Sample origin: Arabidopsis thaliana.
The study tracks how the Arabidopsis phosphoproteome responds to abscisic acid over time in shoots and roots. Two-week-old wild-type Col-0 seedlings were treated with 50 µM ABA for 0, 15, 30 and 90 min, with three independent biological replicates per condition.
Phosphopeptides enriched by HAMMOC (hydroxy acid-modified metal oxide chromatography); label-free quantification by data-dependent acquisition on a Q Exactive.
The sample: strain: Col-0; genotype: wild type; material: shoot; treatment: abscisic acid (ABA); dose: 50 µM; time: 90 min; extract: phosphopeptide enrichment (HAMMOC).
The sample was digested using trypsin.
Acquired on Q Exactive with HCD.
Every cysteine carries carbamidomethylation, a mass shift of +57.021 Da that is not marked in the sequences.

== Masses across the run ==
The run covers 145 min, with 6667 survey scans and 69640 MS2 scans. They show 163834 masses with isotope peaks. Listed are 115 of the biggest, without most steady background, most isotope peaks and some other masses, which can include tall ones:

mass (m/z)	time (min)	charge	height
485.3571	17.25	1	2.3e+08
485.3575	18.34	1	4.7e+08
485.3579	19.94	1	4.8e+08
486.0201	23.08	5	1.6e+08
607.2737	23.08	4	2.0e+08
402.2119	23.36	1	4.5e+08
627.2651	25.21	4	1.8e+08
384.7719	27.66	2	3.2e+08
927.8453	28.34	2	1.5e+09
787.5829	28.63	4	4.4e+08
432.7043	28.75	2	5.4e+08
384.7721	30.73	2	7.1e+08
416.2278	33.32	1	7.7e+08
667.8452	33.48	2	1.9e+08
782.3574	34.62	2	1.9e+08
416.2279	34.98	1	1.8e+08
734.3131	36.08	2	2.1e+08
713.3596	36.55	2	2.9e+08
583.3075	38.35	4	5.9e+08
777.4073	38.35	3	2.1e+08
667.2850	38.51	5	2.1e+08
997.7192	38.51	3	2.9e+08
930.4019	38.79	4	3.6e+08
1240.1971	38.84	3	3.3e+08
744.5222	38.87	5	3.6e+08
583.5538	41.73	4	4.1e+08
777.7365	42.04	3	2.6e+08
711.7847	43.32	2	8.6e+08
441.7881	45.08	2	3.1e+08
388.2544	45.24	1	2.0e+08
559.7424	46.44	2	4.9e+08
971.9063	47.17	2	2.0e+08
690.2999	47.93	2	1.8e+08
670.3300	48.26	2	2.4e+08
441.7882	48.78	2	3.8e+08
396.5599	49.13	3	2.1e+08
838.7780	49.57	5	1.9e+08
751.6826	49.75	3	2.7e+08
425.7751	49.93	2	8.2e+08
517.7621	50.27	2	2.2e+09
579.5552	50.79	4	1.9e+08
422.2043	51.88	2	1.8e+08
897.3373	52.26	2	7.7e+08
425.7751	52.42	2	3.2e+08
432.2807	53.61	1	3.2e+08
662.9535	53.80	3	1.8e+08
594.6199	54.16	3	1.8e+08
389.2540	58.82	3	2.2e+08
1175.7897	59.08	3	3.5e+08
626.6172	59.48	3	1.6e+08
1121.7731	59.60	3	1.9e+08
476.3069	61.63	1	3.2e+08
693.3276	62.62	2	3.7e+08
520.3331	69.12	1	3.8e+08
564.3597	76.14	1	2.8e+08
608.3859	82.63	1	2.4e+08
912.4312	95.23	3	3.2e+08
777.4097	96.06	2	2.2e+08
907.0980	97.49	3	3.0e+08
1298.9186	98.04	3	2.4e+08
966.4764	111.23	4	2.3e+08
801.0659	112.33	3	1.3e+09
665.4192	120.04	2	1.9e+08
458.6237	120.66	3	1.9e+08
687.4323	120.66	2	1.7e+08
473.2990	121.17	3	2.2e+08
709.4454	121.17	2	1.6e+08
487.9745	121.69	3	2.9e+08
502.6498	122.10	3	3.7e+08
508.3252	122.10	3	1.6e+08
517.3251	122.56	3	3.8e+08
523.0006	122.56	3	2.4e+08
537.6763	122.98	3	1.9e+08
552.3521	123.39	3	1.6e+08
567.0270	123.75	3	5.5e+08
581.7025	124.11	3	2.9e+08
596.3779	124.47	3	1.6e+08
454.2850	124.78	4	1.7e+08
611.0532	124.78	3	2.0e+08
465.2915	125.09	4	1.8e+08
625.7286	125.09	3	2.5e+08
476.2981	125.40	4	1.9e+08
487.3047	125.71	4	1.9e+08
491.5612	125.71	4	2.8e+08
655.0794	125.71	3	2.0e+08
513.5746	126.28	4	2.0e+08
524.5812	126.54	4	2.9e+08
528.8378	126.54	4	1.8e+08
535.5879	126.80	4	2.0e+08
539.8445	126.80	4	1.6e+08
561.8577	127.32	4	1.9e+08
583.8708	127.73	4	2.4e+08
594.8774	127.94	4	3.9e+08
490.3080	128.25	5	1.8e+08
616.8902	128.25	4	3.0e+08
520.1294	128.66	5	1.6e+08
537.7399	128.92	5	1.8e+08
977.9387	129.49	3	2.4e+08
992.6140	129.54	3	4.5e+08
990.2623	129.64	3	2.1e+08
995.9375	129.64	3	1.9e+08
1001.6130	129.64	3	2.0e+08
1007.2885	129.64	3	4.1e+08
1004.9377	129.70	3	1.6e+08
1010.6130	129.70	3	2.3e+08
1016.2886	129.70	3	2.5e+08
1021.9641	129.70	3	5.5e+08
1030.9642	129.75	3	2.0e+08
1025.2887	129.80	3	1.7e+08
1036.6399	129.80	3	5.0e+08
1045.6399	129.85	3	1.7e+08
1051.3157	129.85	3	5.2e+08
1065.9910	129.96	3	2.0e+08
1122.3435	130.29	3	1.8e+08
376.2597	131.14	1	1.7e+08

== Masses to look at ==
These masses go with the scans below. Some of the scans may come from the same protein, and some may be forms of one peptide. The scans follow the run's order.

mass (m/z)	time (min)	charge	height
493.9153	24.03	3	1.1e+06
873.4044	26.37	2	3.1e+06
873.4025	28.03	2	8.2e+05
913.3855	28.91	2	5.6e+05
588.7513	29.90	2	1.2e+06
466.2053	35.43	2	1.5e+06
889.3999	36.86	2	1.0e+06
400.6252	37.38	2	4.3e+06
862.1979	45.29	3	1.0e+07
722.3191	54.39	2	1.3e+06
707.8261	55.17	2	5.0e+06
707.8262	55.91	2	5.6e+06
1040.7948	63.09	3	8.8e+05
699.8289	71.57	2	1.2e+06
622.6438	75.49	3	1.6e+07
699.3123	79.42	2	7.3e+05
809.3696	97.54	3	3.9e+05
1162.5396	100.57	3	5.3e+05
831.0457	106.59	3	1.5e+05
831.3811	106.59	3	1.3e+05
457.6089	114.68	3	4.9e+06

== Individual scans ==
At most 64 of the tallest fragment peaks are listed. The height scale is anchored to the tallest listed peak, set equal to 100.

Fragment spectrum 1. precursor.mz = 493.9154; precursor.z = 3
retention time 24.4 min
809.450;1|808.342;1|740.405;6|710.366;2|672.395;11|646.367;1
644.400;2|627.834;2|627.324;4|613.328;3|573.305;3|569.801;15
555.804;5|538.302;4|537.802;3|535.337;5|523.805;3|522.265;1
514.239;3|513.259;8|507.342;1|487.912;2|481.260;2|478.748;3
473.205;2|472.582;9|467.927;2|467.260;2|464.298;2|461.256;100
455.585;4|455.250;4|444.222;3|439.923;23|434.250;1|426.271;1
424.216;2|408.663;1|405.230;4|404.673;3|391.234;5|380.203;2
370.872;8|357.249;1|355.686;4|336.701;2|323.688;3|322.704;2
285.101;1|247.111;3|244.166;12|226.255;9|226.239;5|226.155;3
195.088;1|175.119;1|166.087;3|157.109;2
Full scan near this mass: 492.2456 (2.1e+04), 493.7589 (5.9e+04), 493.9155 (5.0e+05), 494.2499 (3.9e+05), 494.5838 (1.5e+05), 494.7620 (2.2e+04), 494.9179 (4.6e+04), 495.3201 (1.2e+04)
Suggested sequence: RPPLAHHM[Oxidation]S[Phospho]LPK
P(correct): 99%
From: Transcription factor bHLH122 (BHLH122, Q9C690)
Interpreted peaks: 226.155 y2-H2O, 244.166 y2, 285.101 int HM[Oxidation], 336.701 b6²⁺, 355.686 y6-H3PO4²⁺, 357.249 y3, 404.673 y6²⁺, 405.230 b7²⁺, 424.216 y7-H3PO4²⁺, 426.271 y4-H3PO4, 461.256 precursor-H3PO4³⁺, 464.298 b4, 472.582 precursor-CH4SO³⁺, 473.205 y7²⁺, 478.748 b8²⁺, 487.912 precursor-H2O³⁺, 507.342 a5, 513.259 b9-H3PO4²⁺, 535.337 b5, 569.801 b10-H3PO4²⁺, 573.305 y5-H3PO4, 613.328 y11-H3PO4²⁺, 644.400 a6, 672.395 b6, 710.366 y6-H3PO4, 808.342 y6, 809.450 b7

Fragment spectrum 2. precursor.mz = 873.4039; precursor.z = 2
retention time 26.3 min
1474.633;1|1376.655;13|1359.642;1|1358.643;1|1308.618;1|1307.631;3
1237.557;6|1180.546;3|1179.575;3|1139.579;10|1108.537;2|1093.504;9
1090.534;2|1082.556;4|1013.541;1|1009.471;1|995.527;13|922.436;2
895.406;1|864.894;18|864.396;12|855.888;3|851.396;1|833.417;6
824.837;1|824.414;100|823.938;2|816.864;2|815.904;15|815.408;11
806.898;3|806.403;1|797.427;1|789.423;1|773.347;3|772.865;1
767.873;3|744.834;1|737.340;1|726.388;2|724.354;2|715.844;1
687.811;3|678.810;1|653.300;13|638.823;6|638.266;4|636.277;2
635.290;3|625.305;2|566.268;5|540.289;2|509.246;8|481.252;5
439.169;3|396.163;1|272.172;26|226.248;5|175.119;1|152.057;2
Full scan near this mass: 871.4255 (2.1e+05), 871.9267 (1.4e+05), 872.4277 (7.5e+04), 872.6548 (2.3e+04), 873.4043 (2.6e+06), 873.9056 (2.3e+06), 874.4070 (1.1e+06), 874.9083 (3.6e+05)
Suggested sequence: ISGNHGSPTASVAQS[Phospho]PR
P(correct): 99%
From: La-related protein 1C (LARP1C, Q94K80)
Interpreted peaks: 175.119 y1, 272.172 y2, 396.163 int SGNH, 439.169 y3, 481.252 a5, 509.246 b5, 540.289 y5-H3PO4, 566.268 b6, 625.305 a7, 635.290 b7-H2O, 636.277 b7-NH3, 638.266 y5, 638.823 y13-H3PO4²⁺, 653.300 b7, 678.810 y13-H2O²⁺, 687.811 y13²⁺, 724.354 y15-H3PO4²⁺, 726.388 y7-H3PO4, 737.340 y6, 744.834 y14²⁺, 767.873 y16-H3PO4²⁺, 773.347 y15²⁺, 797.427 y8-H3PO4, 816.864 y16²⁺, 824.414 precursor-H3PO4²⁺, 851.396 b9, 864.396 precursor-H2O²⁺, 864.894 precursor-NH3²⁺, 895.406 y8, 922.436 b10, 995.527 y10-H3PO4, 1009.471 b11, 1082.556 y11-H3PO4, 1090.534 b12-H2O, 1093.504 y10, 1108.537 b12, 1139.579 y12-H3PO4, 1179.575 b13, 1180.546 y11, 1237.557 y12, 1307.631 b14, 1376.655 b15-H3PO4, 1474.633 b15

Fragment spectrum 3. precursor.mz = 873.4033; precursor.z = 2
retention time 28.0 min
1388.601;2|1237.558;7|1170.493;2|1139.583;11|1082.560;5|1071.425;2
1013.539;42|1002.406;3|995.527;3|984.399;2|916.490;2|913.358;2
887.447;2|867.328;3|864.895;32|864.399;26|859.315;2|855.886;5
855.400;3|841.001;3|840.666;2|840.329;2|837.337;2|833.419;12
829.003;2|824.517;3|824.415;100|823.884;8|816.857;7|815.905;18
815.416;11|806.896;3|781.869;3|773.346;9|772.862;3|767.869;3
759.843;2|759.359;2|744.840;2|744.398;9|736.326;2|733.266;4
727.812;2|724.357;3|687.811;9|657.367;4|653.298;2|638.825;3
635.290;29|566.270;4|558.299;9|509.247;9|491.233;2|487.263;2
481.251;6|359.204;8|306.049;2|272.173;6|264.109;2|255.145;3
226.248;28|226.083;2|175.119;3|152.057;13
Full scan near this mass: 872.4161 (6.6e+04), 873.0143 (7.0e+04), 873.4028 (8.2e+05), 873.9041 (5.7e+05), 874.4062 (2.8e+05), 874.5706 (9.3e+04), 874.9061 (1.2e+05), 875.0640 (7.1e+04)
The same precursor as scan 2, but 2 min later. A modification may sit on another residue here, which would move the fragments between the two sites. The peaks in common include scan 2's b6, y1, y2, y12, y13²⁺, y14²⁺, y15²⁺ and y16²⁺.
Suggested sequence: ISGNHGS[Phospho]PTASVAQSPR
P(correct): 99%
From: La-related protein 1C (LARP1C, Q94K80)
Interpreted peaks: 175.119 y1, 255.145 y2-NH3, 272.173 y2, 359.204 y3, 481.251 a5, 487.263 y4, 491.233 b5-H2O, 509.247 b5, 558.299 y5, 566.270 b6, 635.290 b7-H3PO4, 638.825 y13-H3PO4²⁺, 657.367 y6, 687.811 y13²⁺, 724.357 y15-H3PO4²⁺, 733.266 b7, 736.326 y14-NH3²⁺, 744.398 y7, 744.840 y14²⁺, 767.869 y16-H3PO4²⁺, 773.346 y15²⁺, 816.857 y16²⁺, 824.415 precursor-H3PO4²⁺, 864.399 precursor-H2O²⁺, 864.895 precursor-NH3²⁺, 913.358 b9-H2O, 916.490 y9, 984.399 b10-H2O, 995.527 y10-H2O, 1002.406 b10, 1013.539 y10, 1071.425 b11-H2O, 1082.560 y11-H3PO4, 1139.583 y12-H3PO4, 1170.493 b12-H2O, 1237.558 y12

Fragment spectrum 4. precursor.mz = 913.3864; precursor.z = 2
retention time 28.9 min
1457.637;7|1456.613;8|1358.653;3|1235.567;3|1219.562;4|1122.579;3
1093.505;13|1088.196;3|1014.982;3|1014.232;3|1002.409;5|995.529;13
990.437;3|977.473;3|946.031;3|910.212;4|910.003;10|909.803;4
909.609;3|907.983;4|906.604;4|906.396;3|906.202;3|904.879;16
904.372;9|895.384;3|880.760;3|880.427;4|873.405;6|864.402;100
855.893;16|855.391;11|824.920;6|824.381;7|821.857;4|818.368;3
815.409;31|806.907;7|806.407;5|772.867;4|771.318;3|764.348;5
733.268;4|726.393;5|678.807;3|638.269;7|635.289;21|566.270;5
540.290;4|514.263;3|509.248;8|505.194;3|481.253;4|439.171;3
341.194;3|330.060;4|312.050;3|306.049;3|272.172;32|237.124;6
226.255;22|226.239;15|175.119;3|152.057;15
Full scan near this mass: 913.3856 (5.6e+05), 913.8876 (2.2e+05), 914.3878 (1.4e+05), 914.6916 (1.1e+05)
Relative to scan 2, the neutral mass is about 79.96 Da heavier. Recurring here: scan 2's b5, b6, y1, y2, y3, y5 and y10. Shifted by that mass: scan 2's b7 to 733.268, b10 to 1002.409.
Suggested sequence: ISGNHGS[Phospho]PTASVAQS[Phospho]PR
P(correct): 99%
From: La-related protein 1C (LARP1C, Q94K80)
Interpreted peaks: 175.119 y1, 272.172 y2, 341.194 y3-H3PO4, 439.171 y3, 481.253 a5, 509.248 b5, 540.290 y5-H3PO4, 566.270 b6, 635.289 b7-H3PO4, 638.269 y5, 678.807 y13-H3PO4²⁺, 726.393 y7-H3PO4, 733.268 b7, 864.402 precursor-H3PO4²⁺, 904.879 precursor-NH3²⁺, 995.529 y10-H3PO4, 1002.409 b10, 1093.505 y10, 1456.613 b15-H3PO4

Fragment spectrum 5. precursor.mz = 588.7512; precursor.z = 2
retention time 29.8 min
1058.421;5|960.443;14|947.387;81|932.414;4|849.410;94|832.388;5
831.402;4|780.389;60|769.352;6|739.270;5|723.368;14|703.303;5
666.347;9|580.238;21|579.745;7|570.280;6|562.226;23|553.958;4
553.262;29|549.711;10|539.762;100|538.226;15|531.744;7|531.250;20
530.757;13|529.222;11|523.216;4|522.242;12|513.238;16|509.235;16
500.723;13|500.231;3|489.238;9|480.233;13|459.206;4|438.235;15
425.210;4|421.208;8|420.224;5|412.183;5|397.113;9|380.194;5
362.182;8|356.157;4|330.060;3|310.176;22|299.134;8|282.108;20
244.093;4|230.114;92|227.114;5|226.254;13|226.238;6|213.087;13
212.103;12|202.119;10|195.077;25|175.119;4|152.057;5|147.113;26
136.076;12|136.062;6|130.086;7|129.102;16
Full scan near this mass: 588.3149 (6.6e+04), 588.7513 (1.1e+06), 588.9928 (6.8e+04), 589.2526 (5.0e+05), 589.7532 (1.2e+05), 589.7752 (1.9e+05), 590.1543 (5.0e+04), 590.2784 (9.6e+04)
Suggested sequence: TQS[Phospho]GGLDQYK
P(correct): 99%
From: Transcription factor bHLH122 (BHLH122, Q9C690)
Interpreted peaks: 129.102 y1-H2O, 130.086 y1-NH3, 136.076 Imm-Y, 147.113 y1, 202.119 a2, 212.103 b2-H2O, 213.087 b2-NH3, 230.114 b2, 244.093 int DQ, 299.134 b3-H3PO4, 310.176 y2, 356.157 b4-H3PO4, 397.113 b3, 420.224 y3-H2O, 421.208 y3-NH3, 425.210 y8-H3PO4²⁺, 438.235 y3, 489.238 y9-H3PO4²⁺, 529.222 y9-H2O²⁺, 538.226 y9²⁺, 539.762 precursor-H3PO4²⁺, 553.262 y4, 579.745 precursor-H2O²⁺, 580.238 precursor-NH3²⁺, 666.347 y5, 723.368 y6, 739.270 b7, 769.352 b8-H3PO4, 780.389 y7, 849.410 y8-H3PO4, 932.414 b9-H3PO4, 947.387 y8, 1058.421 y9-NH3

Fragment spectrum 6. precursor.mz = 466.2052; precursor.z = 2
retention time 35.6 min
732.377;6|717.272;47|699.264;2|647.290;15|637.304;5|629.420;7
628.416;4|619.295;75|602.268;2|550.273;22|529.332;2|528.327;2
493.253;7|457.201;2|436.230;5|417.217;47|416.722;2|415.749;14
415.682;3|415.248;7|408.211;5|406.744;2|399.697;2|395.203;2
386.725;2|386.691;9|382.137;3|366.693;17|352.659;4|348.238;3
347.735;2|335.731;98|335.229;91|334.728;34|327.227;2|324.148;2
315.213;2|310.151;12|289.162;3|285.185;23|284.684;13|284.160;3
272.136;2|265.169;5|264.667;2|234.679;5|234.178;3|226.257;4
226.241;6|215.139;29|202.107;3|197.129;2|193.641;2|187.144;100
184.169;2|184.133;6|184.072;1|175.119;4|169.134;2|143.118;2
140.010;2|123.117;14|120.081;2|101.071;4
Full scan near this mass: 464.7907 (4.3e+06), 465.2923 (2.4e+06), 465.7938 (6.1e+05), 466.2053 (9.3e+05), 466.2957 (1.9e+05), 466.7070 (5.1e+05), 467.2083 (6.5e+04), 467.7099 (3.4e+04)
Suggested sequence: TLS[Phospho]GGFNR
P(correct): 99%
From: Transcription factor bHLH122 (BHLH122, Q9C690)
Interpreted peaks: 120.081 Imm-F, 175.119 y1, 187.144 a2, 197.129 b2-H2O, 215.139 b2, 272.136 y2-NH3, 284.160 b3-H3PO4, 289.162 y2, 310.151 y6-H3PO4²⁺, 366.693 y7-H3PO4²⁺, 382.137 b3, 415.682 y7²⁺, 417.217 precursor-H3PO4²⁺, 436.230 y3, 457.201 precursor-H2O²⁺, 493.253 y4, 550.273 y5, 619.295 y6-H3PO4, 699.264 y6-H2O, 717.272 y6, 732.377 y7-H3PO4

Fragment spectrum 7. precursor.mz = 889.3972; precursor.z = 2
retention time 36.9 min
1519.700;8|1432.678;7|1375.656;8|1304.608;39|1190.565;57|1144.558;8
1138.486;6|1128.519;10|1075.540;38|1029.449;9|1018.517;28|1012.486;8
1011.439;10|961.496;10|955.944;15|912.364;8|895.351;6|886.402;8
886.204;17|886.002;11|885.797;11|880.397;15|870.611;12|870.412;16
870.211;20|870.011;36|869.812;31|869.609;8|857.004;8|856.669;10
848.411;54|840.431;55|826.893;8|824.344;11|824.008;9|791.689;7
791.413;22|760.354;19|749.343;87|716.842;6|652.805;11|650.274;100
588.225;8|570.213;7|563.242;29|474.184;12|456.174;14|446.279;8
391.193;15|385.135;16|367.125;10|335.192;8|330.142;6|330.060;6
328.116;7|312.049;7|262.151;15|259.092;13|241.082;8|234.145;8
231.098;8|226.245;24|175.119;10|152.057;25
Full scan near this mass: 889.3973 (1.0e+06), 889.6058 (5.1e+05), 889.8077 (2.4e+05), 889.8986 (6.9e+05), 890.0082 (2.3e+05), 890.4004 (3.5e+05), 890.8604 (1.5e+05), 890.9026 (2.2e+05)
Suggested sequence: unknown

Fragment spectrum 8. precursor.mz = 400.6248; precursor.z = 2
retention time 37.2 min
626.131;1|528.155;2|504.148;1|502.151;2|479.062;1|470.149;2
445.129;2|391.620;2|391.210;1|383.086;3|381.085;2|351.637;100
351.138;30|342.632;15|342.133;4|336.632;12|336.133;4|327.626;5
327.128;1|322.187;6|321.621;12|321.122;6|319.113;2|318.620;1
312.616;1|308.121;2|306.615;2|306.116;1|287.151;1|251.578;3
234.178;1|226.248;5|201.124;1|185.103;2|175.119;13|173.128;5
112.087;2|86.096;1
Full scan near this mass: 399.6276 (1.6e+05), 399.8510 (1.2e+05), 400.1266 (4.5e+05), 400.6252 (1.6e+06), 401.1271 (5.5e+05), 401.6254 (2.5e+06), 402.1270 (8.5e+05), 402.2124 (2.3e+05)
Suggested sequence: not identified

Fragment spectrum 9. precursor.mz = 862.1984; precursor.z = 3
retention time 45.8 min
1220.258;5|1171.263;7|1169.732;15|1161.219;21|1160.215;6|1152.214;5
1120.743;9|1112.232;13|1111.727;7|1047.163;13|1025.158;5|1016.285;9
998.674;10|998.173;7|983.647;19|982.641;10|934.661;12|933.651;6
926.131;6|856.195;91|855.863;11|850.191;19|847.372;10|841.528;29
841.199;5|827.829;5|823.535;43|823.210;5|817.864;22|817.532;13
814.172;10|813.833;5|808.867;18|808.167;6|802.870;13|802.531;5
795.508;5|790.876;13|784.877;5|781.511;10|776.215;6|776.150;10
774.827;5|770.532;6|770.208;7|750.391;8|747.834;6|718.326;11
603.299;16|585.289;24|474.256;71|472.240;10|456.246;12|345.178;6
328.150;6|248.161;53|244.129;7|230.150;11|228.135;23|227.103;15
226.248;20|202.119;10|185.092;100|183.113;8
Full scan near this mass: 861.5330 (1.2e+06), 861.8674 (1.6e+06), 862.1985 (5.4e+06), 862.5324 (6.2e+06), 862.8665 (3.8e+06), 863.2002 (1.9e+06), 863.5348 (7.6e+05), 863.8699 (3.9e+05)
Suggested sequence: not identified

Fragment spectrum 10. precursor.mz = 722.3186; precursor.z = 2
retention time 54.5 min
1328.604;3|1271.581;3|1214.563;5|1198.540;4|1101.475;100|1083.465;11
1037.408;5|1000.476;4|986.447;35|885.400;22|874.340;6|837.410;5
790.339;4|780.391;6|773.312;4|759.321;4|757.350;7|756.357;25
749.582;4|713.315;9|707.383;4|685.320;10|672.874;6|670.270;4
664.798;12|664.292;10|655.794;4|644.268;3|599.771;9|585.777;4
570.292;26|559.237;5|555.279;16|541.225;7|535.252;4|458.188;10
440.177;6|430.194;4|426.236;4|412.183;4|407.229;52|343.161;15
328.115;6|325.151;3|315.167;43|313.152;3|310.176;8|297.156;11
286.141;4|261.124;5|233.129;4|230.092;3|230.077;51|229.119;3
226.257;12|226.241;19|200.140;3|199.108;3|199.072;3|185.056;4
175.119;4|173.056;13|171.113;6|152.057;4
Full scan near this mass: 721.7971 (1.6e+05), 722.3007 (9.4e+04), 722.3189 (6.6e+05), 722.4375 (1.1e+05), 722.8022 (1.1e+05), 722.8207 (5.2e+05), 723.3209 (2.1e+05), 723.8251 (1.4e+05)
Suggested sequence: N[Deamidated]GGIDTEADYPYK
P(correct): 99%
From: Probable cysteine protease RD21B (RD21B, Q9FMH8)
Interpreted peaks: 171.113 int GI, 173.056 b2, 229.119 int ID, 230.077 b3, 233.129 int YP-CO, 261.124 int YP, 286.141 int GID, 310.176 y2, 315.167 a4, 325.151 b4-H2O, 343.161 b4, 407.229 y3, 430.194 a5, 440.177 b5-H2O, 458.188 b5, 541.225 b6-H2O, 559.237 b6, 570.292 y4, 655.794 y12-H2O²⁺, 670.270 b7-H2O, 685.320 y5, 713.315 precursor-H2O²⁺, 756.357 y6, 759.321 b8, 874.340 b9, 885.400 y7, 986.447 y8, 1037.408 b10, 1083.465 y9-H2O, 1101.475 y9, 1214.563 y10, 1271.581 y11, 1328.604 y12

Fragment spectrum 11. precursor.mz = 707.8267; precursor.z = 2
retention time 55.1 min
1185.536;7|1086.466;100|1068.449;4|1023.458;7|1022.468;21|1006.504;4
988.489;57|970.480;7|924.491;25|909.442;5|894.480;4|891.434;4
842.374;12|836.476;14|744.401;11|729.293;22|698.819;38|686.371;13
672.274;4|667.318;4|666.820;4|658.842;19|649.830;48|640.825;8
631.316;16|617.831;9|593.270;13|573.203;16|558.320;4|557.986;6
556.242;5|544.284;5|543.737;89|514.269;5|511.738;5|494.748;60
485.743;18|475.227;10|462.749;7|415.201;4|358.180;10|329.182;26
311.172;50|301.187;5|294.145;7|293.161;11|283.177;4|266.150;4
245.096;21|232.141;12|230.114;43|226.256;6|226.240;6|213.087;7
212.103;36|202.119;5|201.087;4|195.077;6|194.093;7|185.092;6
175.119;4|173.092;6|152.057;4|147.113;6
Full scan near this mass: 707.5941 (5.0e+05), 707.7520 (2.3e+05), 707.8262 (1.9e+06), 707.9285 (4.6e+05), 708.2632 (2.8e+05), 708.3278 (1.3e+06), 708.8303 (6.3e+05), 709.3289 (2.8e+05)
Suggested sequence: QTVPM[Oxidation]LGVSSS[Phospho]GR
P(correct): 35%
Alternative assignments: QTVPM[Oxidation]LGVS[Phospho]SSGR - 35%; QTVPM[Oxidation]LGVSS[Phospho]SGR - 25%
Positional isomers that this scan does not fully resolve.
From: hypothetical protein (AT9943_LOCUS5100, A0A7G2E3X2)
Interpreted peaks, taking the likeliest candidate: 175.119 y1, 202.119 a2, 212.103 b2-H2O, 213.087 b2-NH3, 230.114 b2, 232.141 y2, 245.096 int PM[Oxidation], 301.187 a3, 311.172 b3-H2O, 329.182 b3, 358.180 int PM[Oxidation]L, 415.201 int PM[Oxidation]LG, 475.227 y5-H3PO4, 494.748 y10-H3PO4²⁺, 511.738 y10-CH4SO²⁺, 514.269 int PM[Oxidation]LGV, 543.737 y10²⁺, 544.284 y11-H3PO4²⁺, 556.242 b5-NH3, 573.203 y5, 593.270 y11²⁺, 631.316 y7-H3PO4, 658.842 precursor-H3PO4²⁺, 672.274 y6, 698.819 precursor-H2O²⁺, 729.293 y7, 744.401 y8-H3PO4, 842.374 y8, 891.434 y9-H3PO4, 988.489 y10-H3PO4, 1022.468 y10-CH4SO, 1068.449 y10-H2O, 1086.466 y10, 1185.536 y11

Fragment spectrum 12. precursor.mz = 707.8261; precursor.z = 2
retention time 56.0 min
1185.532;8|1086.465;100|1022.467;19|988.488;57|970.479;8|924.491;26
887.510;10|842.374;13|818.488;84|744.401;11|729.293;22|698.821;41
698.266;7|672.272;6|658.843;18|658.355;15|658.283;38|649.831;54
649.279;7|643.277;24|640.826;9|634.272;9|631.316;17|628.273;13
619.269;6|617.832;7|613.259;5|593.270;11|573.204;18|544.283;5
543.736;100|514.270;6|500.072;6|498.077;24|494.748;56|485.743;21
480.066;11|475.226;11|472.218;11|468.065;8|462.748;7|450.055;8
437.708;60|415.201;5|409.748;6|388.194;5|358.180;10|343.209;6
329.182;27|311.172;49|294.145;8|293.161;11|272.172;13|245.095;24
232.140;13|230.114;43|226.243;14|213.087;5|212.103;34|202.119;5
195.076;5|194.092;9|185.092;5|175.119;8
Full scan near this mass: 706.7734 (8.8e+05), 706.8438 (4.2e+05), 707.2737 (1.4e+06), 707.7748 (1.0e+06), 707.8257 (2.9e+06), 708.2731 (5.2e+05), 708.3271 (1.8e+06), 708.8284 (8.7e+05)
Suggested sequence: QTVPM[Oxidation]LGVSSS[Phospho]GR
P(correct): 60%
Alternative assignments: QTVPM[Oxidation]LGVSS[Phospho]SGR - 30%; QTVPM[Oxidation]LGVS[Phospho]SSGR - 5%
Positional isomers that this scan does not fully resolve.
From: hypothetical protein (AT9943_LOCUS5100, A0A7G2E3X2)
Interpreted peaks, taking the likeliest candidate: 175.119 y1, 202.119 a2, 212.103 b2-H2O, 213.087 b2-NH3, 230.114 b2, 232.140 y2, 245.095 int PM[Oxidation], 311.172 b3-H2O, 329.182 b3, 358.180 int PM[Oxidation]L, 388.194 y4-H3PO4, 415.201 int PM[Oxidation]LG, 475.226 y5-H3PO4, 494.748 y10-H3PO4²⁺, 514.270 int PM[Oxidation]LGV, 543.736 y10²⁺, 544.283 y11-H3PO4²⁺, 573.204 y5, 593.270 y11²⁺, 631.316 y7-H3PO4, 672.272 y6, 698.821 precursor-H2O²⁺, 729.293 y7, 744.401 y8-H3PO4, 842.374 y8, 988.488 y10-H3PO4, 1022.467 y10-CH4SO, 1086.465 y10, 1185.532 y11

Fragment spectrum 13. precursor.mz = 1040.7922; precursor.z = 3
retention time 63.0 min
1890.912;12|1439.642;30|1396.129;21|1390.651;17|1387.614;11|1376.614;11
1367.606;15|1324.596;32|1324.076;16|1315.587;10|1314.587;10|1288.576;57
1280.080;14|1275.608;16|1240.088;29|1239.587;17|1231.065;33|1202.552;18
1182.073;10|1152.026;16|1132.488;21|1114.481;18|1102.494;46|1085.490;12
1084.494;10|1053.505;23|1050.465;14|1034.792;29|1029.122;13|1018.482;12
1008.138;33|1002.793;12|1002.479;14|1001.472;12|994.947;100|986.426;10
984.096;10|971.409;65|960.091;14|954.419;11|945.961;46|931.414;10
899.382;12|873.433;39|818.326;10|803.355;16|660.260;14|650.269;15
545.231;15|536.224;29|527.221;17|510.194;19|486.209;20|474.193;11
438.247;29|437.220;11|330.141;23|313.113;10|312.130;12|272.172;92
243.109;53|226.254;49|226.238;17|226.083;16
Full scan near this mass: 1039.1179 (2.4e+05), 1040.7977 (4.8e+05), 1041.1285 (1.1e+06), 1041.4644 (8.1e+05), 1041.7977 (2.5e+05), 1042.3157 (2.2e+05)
Suggested sequence: NGASGSAN[Deamidated]GTVSQPSAQGSFTELPSHNPS[Phospho]PR
P(correct): 90%
From: La-related protein 1C (LARP1C, Q94K80)
Interpreted peaks: 226.083 b3-NH3, 243.109 b3, 272.172 y2, 312.130 b4-H2O, 313.113 b4-NH3, 330.141 b4, 437.220 y8-H3PO4²⁺, 438.247 y4-H3PO4, 474.193 b6, 486.209 y8²⁺, 527.221 b7-H2O, 536.224 y4, 545.231 b7, 650.269 y5, 660.260 b8, 803.355 y14²⁺, 818.326 b10, 873.433 y8-H3PO4, 899.382 b11-H2O, 945.961 y18-H3PO4²⁺, 960.091 y28³⁺, 971.409 y8, 986.426 b12-H2O, 994.947 y18²⁺, 1008.138 precursor-H3PO4³⁺, 1034.792 precursor-H2O³⁺, 1050.465 y19-NH3²⁺, 1053.505 y20-H3PO4²⁺, 1084.494 y9, 1085.490 y9 iso1, 1102.494 y20²⁺, 1114.481 b13-H2O, 1132.488 b13, 1152.026 y21²⁺, 1182.073 y23-H3PO4²⁺, 1202.552 y22²⁺, 1231.065 y23²⁺, 1239.587 y24-H3PO4²⁺, 1240.088 y24-H3PO4²⁺ iso1, 1288.576 y24²⁺, 1314.587 y11, 1315.587 y25-NH3²⁺, 1367.606 y26²⁺, 1387.614 b16, 1390.651 y28-H3PO4²⁺, 1396.129 y27²⁺, 1439.642 y28²⁺, 1890.912 y18-H3PO4

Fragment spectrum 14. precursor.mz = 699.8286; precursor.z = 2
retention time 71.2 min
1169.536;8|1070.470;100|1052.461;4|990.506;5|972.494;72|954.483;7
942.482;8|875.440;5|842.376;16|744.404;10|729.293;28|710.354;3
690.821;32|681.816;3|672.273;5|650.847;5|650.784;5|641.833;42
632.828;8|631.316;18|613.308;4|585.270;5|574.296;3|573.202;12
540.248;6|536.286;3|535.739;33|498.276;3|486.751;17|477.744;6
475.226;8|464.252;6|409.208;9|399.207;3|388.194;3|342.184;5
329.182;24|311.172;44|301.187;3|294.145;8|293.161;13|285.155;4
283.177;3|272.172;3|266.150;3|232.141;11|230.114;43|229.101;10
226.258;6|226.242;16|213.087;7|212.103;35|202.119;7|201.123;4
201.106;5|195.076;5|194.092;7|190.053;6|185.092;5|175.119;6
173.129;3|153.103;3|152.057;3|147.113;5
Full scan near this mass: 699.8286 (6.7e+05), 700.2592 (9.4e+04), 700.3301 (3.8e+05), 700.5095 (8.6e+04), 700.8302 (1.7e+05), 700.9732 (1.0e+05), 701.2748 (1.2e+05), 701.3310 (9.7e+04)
Suggested sequence: QTVPMLGVSSS[Phospho]GR
P(correct): 50%
Alternative assignments: QTVPMLGVSS[Phospho]SGR - 40%; QTVPMLGVS[Phospho]SSGR - 10%
Positional isomers that this scan does not fully resolve.
From: hypothetical protein (AT9943_LOCUS5100, A0A7G2E3X2)
Interpreted peaks, taking the likeliest candidate: 173.129 int TV-CO, 175.119 y1, 201.106 int PM-CO, 201.123 int TV, 202.119 a2, 212.103 b2-H2O, 213.087 b2-NH3, 229.101 int PM, 230.114 b2, 232.141 y2, 301.187 a3, 311.172 b3-H2O, 329.182 b3, 342.184 int PML, 388.194 y4-H3PO4, 399.207 int PMLG, 409.208 b4-NH3, 475.226 y5-H3PO4, 486.751 y10-H3PO4²⁺, 498.276 int PMLGV, 535.739 y10²⁺, 536.286 y11-H3PO4²⁺, 540.248 b5-NH3, 573.202 y5, 574.296 y6-H3PO4, 585.270 y11²⁺, 631.316 y7-H3PO4, 672.273 y6, 690.821 precursor-H2O²⁺, 710.354 b7-NH3, 729.293 y7, 744.404 y8-H3PO4, 842.376 y8, 875.440 y9-H3PO4, 972.494 y10-H3PO4, 1052.461 y10-H2O, 1070.470 y10, 1169.536 y11

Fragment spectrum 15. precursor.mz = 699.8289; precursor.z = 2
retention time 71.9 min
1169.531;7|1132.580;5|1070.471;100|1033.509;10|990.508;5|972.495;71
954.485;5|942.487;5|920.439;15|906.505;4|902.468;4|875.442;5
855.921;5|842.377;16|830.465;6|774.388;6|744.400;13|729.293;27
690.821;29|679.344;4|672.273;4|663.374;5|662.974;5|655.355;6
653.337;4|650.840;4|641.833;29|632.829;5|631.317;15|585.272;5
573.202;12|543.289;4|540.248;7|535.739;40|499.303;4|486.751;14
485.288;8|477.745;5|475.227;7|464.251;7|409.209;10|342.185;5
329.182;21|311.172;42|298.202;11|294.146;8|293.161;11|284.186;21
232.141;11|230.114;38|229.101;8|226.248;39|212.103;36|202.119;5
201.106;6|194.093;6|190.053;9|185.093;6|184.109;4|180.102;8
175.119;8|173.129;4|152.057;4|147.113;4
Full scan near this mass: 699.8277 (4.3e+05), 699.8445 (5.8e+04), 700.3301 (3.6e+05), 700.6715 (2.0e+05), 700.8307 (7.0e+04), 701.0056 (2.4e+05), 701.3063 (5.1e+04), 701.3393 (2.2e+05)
Suggested sequence: QTVPMLGVSSS[Phospho]GR
P(correct): 35%
Alternative assignments: QTVPMLGVS[Phospho]SSGR - 30%; QTVPMLGVSS[Phospho]SGR - 30%
Positional isomers that this scan does not fully resolve.
From: hypothetical protein (AT9943_LOCUS5100, A0A7G2E3X2)
Interpreted peaks, taking the likeliest candidate: 175.119 y1, 201.106 int PM-CO, 202.119 a2, 212.103 b2-H2O, 229.101 int PM, 230.114 b2, 232.141 y2, 311.172 b3-H2O, 329.182 b3, 342.185 int PML, 409.209 b4-NH3, 475.227 y5-H3PO4, 486.751 y10-H3PO4²⁺, 535.739 y10²⁺, 540.248 b5-NH3, 573.202 y5, 585.272 y11²⁺, 631.317 y7-H3PO4, 650.840 precursor-H3PO4²⁺, 653.337 b6-NH3, 672.273 y6, 690.821 precursor-H2O²⁺, 729.293 y7, 744.400 y8-H3PO4, 842.377 y8, 875.442 y9-H3PO4, 972.495 y10-H3PO4, 1070.471 y10, 1169.531 y11

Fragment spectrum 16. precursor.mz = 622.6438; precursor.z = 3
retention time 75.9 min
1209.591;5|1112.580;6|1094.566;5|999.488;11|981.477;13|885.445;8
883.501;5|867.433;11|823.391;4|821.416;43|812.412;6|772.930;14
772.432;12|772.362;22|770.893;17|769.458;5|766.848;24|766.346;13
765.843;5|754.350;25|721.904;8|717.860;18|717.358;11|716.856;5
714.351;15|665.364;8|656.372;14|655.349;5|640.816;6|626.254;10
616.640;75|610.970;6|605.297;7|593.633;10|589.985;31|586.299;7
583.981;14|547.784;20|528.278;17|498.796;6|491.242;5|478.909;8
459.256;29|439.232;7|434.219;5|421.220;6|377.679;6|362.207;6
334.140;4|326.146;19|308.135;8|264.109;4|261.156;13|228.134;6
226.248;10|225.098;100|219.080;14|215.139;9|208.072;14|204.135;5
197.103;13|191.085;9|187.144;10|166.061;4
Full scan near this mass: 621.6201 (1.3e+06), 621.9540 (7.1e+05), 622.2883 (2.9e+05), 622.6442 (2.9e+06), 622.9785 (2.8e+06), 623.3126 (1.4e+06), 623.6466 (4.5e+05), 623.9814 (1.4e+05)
Suggested sequence: SHTLFADLNIKS[Phospho]PTGGK
P(correct): 99%
From: MA3 DOMAIN-CONTAINING TRANSLATION REGULATORY FACTOR 1 (MRF1, Q94BR1)
Interpreted peaks: 187.144 int TL-CO, 197.103 a2, 204.135 y2, 215.139 int TL, 225.098 b2, 228.134 int LN, 261.156 y3, 308.135 b3-H2O, 326.146 b3, 334.140 int FAD, 362.207 y4, 377.679 y7²⁺, 421.220 b4-H2O, 434.219 y8²⁺, 439.232 b4, 459.256 y5, 491.242 y9²⁺, 498.796 y10-H3PO4²⁺, 528.278 y6-H3PO4, 547.784 y10²⁺, 586.299 b5, 589.985 precursor-H3PO4³⁺, 593.633 y16³⁺, 605.297 y11²⁺, 616.640 precursor-H2O³⁺, 626.254 y6, 640.816 y12²⁺, 655.349 b12-H3PO4²⁺, 656.372 y7-H3PO4, 665.364 y13-H3PO4²⁺, 714.351 y13²⁺, 721.904 y14-H3PO4²⁺, 754.350 y7, 769.458 y8-H3PO4, 770.893 y14²⁺, 772.362 b7, 772.432 y15-H3PO4²⁺, 772.930 y15-H3PO4²⁺ iso1, 812.412 y15-H2O²⁺, 821.416 y15²⁺, 823.391 b15-NH3²⁺, 867.433 y8, 883.501 y9-H3PO4, 885.445 b8, 981.477 y9, 999.488 b9, 1094.566 y10, 1112.580 b10, 1209.591 y11

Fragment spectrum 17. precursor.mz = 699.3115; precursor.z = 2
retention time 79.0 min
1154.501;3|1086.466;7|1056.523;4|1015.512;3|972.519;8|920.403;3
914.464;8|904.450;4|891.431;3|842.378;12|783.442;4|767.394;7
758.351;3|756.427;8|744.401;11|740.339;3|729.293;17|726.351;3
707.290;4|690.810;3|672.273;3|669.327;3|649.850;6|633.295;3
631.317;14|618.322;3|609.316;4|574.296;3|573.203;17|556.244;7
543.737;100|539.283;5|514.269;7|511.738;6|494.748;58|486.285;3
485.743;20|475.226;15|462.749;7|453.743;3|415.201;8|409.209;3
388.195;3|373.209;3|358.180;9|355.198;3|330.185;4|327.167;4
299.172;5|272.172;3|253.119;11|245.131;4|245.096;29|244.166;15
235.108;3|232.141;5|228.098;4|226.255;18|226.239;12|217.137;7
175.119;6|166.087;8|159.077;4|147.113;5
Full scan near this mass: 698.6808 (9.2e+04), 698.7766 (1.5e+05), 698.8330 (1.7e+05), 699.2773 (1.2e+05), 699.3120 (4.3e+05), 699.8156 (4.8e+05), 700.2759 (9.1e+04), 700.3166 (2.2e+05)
Suggested sequence: [Gln->pyro-Glu]-QTVPM[Oxidation]LGVSSS[Phospho]GR
P(correct): 55%
Alternative assignments: [Gln->pyro-Glu]-QTVPM[Oxidation]LGVSS[Phospho]SGR - 30%; [Gln->pyro-Glu]-QTVPM[Oxidation]LGVS[Phospho]SSGR - 10%
Positional isomers that this scan does not fully resolve.
From: hypothetical protein (AT9943_LOCUS5100, A0A7G2E3X2)
Interpreted peaks, taking the likeliest candidate: 175.119 y1, 232.141 y2, 245.096 int PM[Oxidation], 358.180 int PM[Oxidation]L, 388.195 y4-H3PO4, 409.209 b4, 415.201 int PM[Oxidation]LG, 475.226 y5-H3PO4, 494.748 y10-H3PO4²⁺, 511.738 y10-CH4SO²⁺, 514.269 int PM[Oxidation]LGV, 543.737 y10²⁺, 556.244 b5, 573.203 y5, 574.296 y6-H3PO4, 631.317 y7-H3PO4, 669.327 b6, 672.273 y6, 726.351 b7, 729.293 y7, 744.401 y8-H3PO4, 842.378 y8, 891.431 y9-H3PO4, 1086.466 y10

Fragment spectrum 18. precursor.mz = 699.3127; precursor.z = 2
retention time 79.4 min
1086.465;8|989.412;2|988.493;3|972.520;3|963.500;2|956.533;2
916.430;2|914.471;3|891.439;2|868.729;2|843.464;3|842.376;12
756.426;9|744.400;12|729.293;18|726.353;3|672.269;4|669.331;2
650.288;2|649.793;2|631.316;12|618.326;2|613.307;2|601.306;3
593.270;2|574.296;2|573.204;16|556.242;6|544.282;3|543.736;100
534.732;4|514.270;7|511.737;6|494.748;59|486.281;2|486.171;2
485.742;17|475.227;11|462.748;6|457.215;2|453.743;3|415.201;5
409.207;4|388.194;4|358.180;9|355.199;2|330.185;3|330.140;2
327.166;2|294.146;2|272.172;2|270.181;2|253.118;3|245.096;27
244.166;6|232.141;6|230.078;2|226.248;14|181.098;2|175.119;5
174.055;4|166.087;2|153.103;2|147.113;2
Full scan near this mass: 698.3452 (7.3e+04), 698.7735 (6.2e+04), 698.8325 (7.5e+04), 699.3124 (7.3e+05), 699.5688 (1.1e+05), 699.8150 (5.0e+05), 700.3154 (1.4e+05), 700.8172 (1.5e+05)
Suggested sequence: [Gln->pyro-Glu]-QTVPM[Oxidation]LGVSSS[Phospho]GR
P(correct): 60%
Alternative assignments: [Gln->pyro-Glu]-QTVPM[Oxidation]LGVSS[Phospho]SGR - 40%
Positional isomers that this scan does not fully resolve.
From: hypothetical protein (AT9943_LOCUS5100, A0A7G2E3X2)
Interpreted peaks, taking the likeliest candidate: 175.119 y1, 232.141 y2, 245.096 int PM[Oxidation], 270.181 int LGV, 294.146 b3-H2O, 358.180 int PM[Oxidation]L, 388.194 y4-H3PO4, 409.207 b4, 415.201 int PM[Oxidation]LG, 475.227 y5-H3PO4, 486.171 y4, 494.748 y10-H3PO4²⁺, 511.737 y10-CH4SO²⁺, 514.270 int PM[Oxidation]LGV, 534.732 y10-H2O²⁺, 543.736 y10²⁺, 544.282 y11-H3PO4²⁺, 556.242 b5, 573.204 y5, 574.296 y6-H3PO4, 593.270 y11²⁺, 631.316 y7-H3PO4, 669.331 b6, 672.269 y6, 726.353 b7, 729.293 y7, 744.400 y8-H3PO4, 842.376 y8, 891.439 y9-H3PO4, 988.493 y10-H3PO4, 989.412 y9, 1086.465 y10

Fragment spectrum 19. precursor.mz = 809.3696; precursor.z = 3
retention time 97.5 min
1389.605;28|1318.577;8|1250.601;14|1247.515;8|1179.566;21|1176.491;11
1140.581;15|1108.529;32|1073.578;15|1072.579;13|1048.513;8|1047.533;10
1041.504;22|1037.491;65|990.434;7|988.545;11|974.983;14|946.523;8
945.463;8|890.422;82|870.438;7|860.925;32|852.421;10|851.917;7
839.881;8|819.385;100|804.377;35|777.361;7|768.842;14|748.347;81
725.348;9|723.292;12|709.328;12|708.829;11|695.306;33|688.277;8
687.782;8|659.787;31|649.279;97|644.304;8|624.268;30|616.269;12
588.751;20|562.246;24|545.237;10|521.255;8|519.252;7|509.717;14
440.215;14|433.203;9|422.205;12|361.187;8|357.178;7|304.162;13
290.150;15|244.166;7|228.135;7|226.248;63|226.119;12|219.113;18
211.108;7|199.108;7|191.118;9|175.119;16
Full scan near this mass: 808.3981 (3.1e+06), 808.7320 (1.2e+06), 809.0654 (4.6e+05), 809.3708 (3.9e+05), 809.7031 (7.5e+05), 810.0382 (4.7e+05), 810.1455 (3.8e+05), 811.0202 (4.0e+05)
Suggested sequence: SAPTT[Phospho]PINQNAAAAFAAVSEEER as its M+1 isotope
P(correct): 90%
From: Phosphoenolpyruvate carboxykinase (ATP) 1 (PCK1, Q9T074)
Interpreted peaks: 175.119 y1, 191.118 int AF-CO, 199.108 int PT, 219.113 int AF, 228.135 a3, 290.150 int AAF, 304.162 y2, 357.178 b4, 361.187 int AAAF, 433.203 y3, 440.215 b5-H3PO4, 519.252 y9²⁺, 562.246 y4, 649.279 y5, 748.347 y6, 819.385 y7, 890.422 y8, 990.434 b9, 1037.491 y9, 1108.529 y10, 1179.566 y11, 1250.601 y12

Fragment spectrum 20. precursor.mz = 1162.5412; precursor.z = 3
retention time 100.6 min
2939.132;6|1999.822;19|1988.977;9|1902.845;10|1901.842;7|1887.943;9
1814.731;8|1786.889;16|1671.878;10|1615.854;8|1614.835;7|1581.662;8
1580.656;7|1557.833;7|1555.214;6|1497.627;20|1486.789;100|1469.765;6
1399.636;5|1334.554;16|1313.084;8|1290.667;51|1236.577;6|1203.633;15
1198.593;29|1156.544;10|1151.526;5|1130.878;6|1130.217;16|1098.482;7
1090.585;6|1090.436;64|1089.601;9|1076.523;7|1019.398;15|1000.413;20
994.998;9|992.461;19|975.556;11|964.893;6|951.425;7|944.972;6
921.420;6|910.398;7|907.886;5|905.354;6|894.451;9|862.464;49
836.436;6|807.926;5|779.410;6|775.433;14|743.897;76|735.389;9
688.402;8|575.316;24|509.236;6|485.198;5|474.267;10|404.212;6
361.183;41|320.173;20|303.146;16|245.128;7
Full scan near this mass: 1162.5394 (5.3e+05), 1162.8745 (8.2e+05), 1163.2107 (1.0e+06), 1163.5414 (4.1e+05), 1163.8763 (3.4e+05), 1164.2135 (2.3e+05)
Suggested sequence: not identified

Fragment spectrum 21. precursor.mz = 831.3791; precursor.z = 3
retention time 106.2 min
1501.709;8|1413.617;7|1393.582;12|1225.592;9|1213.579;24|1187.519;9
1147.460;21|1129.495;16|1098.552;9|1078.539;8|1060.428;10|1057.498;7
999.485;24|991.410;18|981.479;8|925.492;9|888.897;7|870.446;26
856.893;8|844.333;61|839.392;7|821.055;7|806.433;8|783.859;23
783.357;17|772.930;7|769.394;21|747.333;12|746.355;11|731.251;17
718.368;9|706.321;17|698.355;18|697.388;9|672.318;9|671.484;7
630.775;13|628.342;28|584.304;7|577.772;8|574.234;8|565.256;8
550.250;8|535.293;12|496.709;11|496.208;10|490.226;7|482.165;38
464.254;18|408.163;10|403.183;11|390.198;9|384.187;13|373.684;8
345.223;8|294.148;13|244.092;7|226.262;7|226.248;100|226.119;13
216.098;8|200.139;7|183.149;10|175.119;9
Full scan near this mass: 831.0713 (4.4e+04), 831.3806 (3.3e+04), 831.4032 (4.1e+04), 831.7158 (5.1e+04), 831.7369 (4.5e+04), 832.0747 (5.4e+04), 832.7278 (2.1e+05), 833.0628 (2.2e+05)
Suggested sequence: HNSS[Phospho]PAGLFSSIDVETAYAAVM[Oxidation]K as its M+1 isotope
P(correct): 80%
Alternative assignments: HNS[Phospho]SPAGLFSSIDVETAYAAVM[Oxidation]K as its M+1 isotope - 20%
Positional isomers that this scan does not fully resolve.
From: Transcription factor bHLH122 (BHLH122, Q9C690)
Interpreted peaks, taking the likeliest candidate: 226.119 int PAG, 294.148 y2, 373.684 b8-H3PO4²⁺, 403.183 int SSID, 408.163 b4-H3PO4, 464.254 y4, 496.208 b9²⁺, 496.709 b9²⁺ iso1, 535.293 y5, 574.234 b11-H2O²⁺, 630.775 b12-H2O²⁺, 698.355 y6, 731.251 b7, 746.355 b8-H3PO4, 769.394 y7, 844.333 b8, 870.446 y8, 981.479 y9-H2O, 991.410 b9, 999.485 y9, 1060.428 b10-H2O, 1098.552 y10, 1147.460 b11-H2O, 1213.579 y11, 1393.582 b13

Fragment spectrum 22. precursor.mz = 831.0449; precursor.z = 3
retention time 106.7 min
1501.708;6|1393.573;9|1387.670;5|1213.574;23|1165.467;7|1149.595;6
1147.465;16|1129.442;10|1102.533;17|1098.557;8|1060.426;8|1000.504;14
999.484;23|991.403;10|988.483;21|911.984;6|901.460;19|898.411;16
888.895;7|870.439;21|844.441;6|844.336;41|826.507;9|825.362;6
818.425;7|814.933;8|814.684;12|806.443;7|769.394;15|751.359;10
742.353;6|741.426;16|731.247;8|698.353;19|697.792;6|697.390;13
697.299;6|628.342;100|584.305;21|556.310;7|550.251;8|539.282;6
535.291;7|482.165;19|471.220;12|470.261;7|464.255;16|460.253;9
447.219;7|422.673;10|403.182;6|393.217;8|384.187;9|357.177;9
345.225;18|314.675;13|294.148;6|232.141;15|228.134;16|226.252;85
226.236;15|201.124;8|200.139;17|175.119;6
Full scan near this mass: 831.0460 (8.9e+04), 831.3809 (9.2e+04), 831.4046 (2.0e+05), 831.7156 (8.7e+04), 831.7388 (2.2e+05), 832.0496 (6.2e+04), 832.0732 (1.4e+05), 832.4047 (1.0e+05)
Suggested sequence: HNSS[Phospho]PAGLFSSIDVETAYAAVM[Oxidation]K
P(correct): 80%
Alternative assignments: HNS[Phospho]SPAGLFSSIDVETAYAAVM[Oxidation]K - 20%
Positional isomers that this scan does not fully resolve.
From: Transcription factor bHLH122 (BHLH122, Q9C690)
Interpreted peaks, taking the likeliest candidate: 294.148 y2, 393.217 y3, 403.182 int SSID, 422.673 b8²⁺, 464.255 y4, 535.291 y5, 697.299 b13²⁺, 698.353 y6, 731.247 b7, 742.353 y14-NH3²⁺, 769.394 y7, 806.443 y8-CH4SO, 825.362 precursor-NH3³⁺, 844.336 b8, 870.439 y8, 991.403 b9, 999.484 y9, 1060.426 b10-H2O, 1098.557 y10, 1147.465 b11-H2O, 1165.467 b11, 1213.574 y11, 1393.573 b13

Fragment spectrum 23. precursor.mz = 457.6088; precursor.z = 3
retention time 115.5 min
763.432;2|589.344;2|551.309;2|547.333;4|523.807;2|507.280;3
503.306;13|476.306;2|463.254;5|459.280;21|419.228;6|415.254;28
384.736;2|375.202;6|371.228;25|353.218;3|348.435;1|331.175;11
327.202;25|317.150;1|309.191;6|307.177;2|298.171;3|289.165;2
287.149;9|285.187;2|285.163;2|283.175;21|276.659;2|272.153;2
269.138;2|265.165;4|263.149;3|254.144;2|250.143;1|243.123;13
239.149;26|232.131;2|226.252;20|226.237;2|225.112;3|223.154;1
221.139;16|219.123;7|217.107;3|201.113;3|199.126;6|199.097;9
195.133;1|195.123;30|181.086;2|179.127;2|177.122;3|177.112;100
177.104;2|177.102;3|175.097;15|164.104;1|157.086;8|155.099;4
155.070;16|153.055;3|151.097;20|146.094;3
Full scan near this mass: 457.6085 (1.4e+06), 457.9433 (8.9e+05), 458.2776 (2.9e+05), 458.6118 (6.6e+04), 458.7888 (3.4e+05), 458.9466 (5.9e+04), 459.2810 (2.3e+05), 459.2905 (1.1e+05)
Suggested sequence: no confident match

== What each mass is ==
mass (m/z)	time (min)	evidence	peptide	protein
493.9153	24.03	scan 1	RPPLAHHM[Oxidation]S[Phospho]LPK	BHLH122
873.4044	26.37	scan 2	ISGNHGSPTASVAQS[Phospho]PR	LARP1C
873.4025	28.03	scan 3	ISGNHGS[Phospho]PTASVAQSPR	LARP1C
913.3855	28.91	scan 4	ISGNHGS[Phospho]PTASVAQS[Phospho]PR	LARP1C
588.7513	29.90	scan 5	TQS[Phospho]GGLDQYK	BHLH122
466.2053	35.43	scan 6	TLS[Phospho]GGFNR	BHLH122
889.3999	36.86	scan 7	not assigned	-
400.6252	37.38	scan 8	not assigned	-
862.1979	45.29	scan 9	not assigned	-
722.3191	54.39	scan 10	N[Deamidated]GGIDTEADYPYK	RD21B
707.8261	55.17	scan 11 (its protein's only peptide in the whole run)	QTVPM[Oxidation]LGVSSS[Phospho]GR (site uncertain)	hypothetical protein (A0A7G2E3X2) (rests on one peptide)
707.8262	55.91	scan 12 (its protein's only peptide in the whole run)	QTVPM[Oxidation]LGVSSS[Phospho]GR (site uncertain)	hypothetical protein (A0A7G2E3X2) (rests on one peptide)
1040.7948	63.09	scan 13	NGASGSAN[Deamidated]GTVSQPSAQGSFTELPSHNPS[Phospho]PR	LARP1C
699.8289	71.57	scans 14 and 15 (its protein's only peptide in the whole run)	QTVPMLGVSSS[Phospho]GR (site uncertain)	hypothetical protein (A0A7G2E3X2) (rests on one peptide)
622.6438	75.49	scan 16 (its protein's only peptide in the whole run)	SHTLFADLNIKS[Phospho]PTGGK	MRF1 (rests on one peptide)
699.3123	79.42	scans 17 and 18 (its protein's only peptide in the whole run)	[Gln->pyro-Glu]-QTVPM[Oxidation]LGVSSS[Phospho]GR (site uncertain)	hypothetical protein (A0A7G2E3X2) (rests on one peptide)
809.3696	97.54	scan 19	SAPTT[Phospho]PINQNAAAAFAAVSEEER as its M+1 isotope	PCK1
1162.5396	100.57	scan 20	not assigned	-
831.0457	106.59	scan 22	HNSS[Phospho]PAGLFSSIDVETAYAAVM[Oxidation]K (site uncertain)	BHLH122
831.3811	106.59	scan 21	HNSS[Phospho]PAGLFSSIDVETAYAAVM[Oxidation]K as its M+1 isotope (site uncertain)	BHLH122
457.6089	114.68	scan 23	not assigned	-

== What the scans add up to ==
- Scans 1, 5, 6, 21 and 22: 4 peptides of Transcription factor bHLH122 (BHLH122, Q9C690). These scans cover residues 155-177, 232-239, 257-266 and 276-287 of its 379 residues.
- Scans 2, 3, 4 and 13: 2 peptides of La-related protein 1C (LARP1C, Q94K80). These scans cover residues 19-35 and 208-238 of its 523 residues.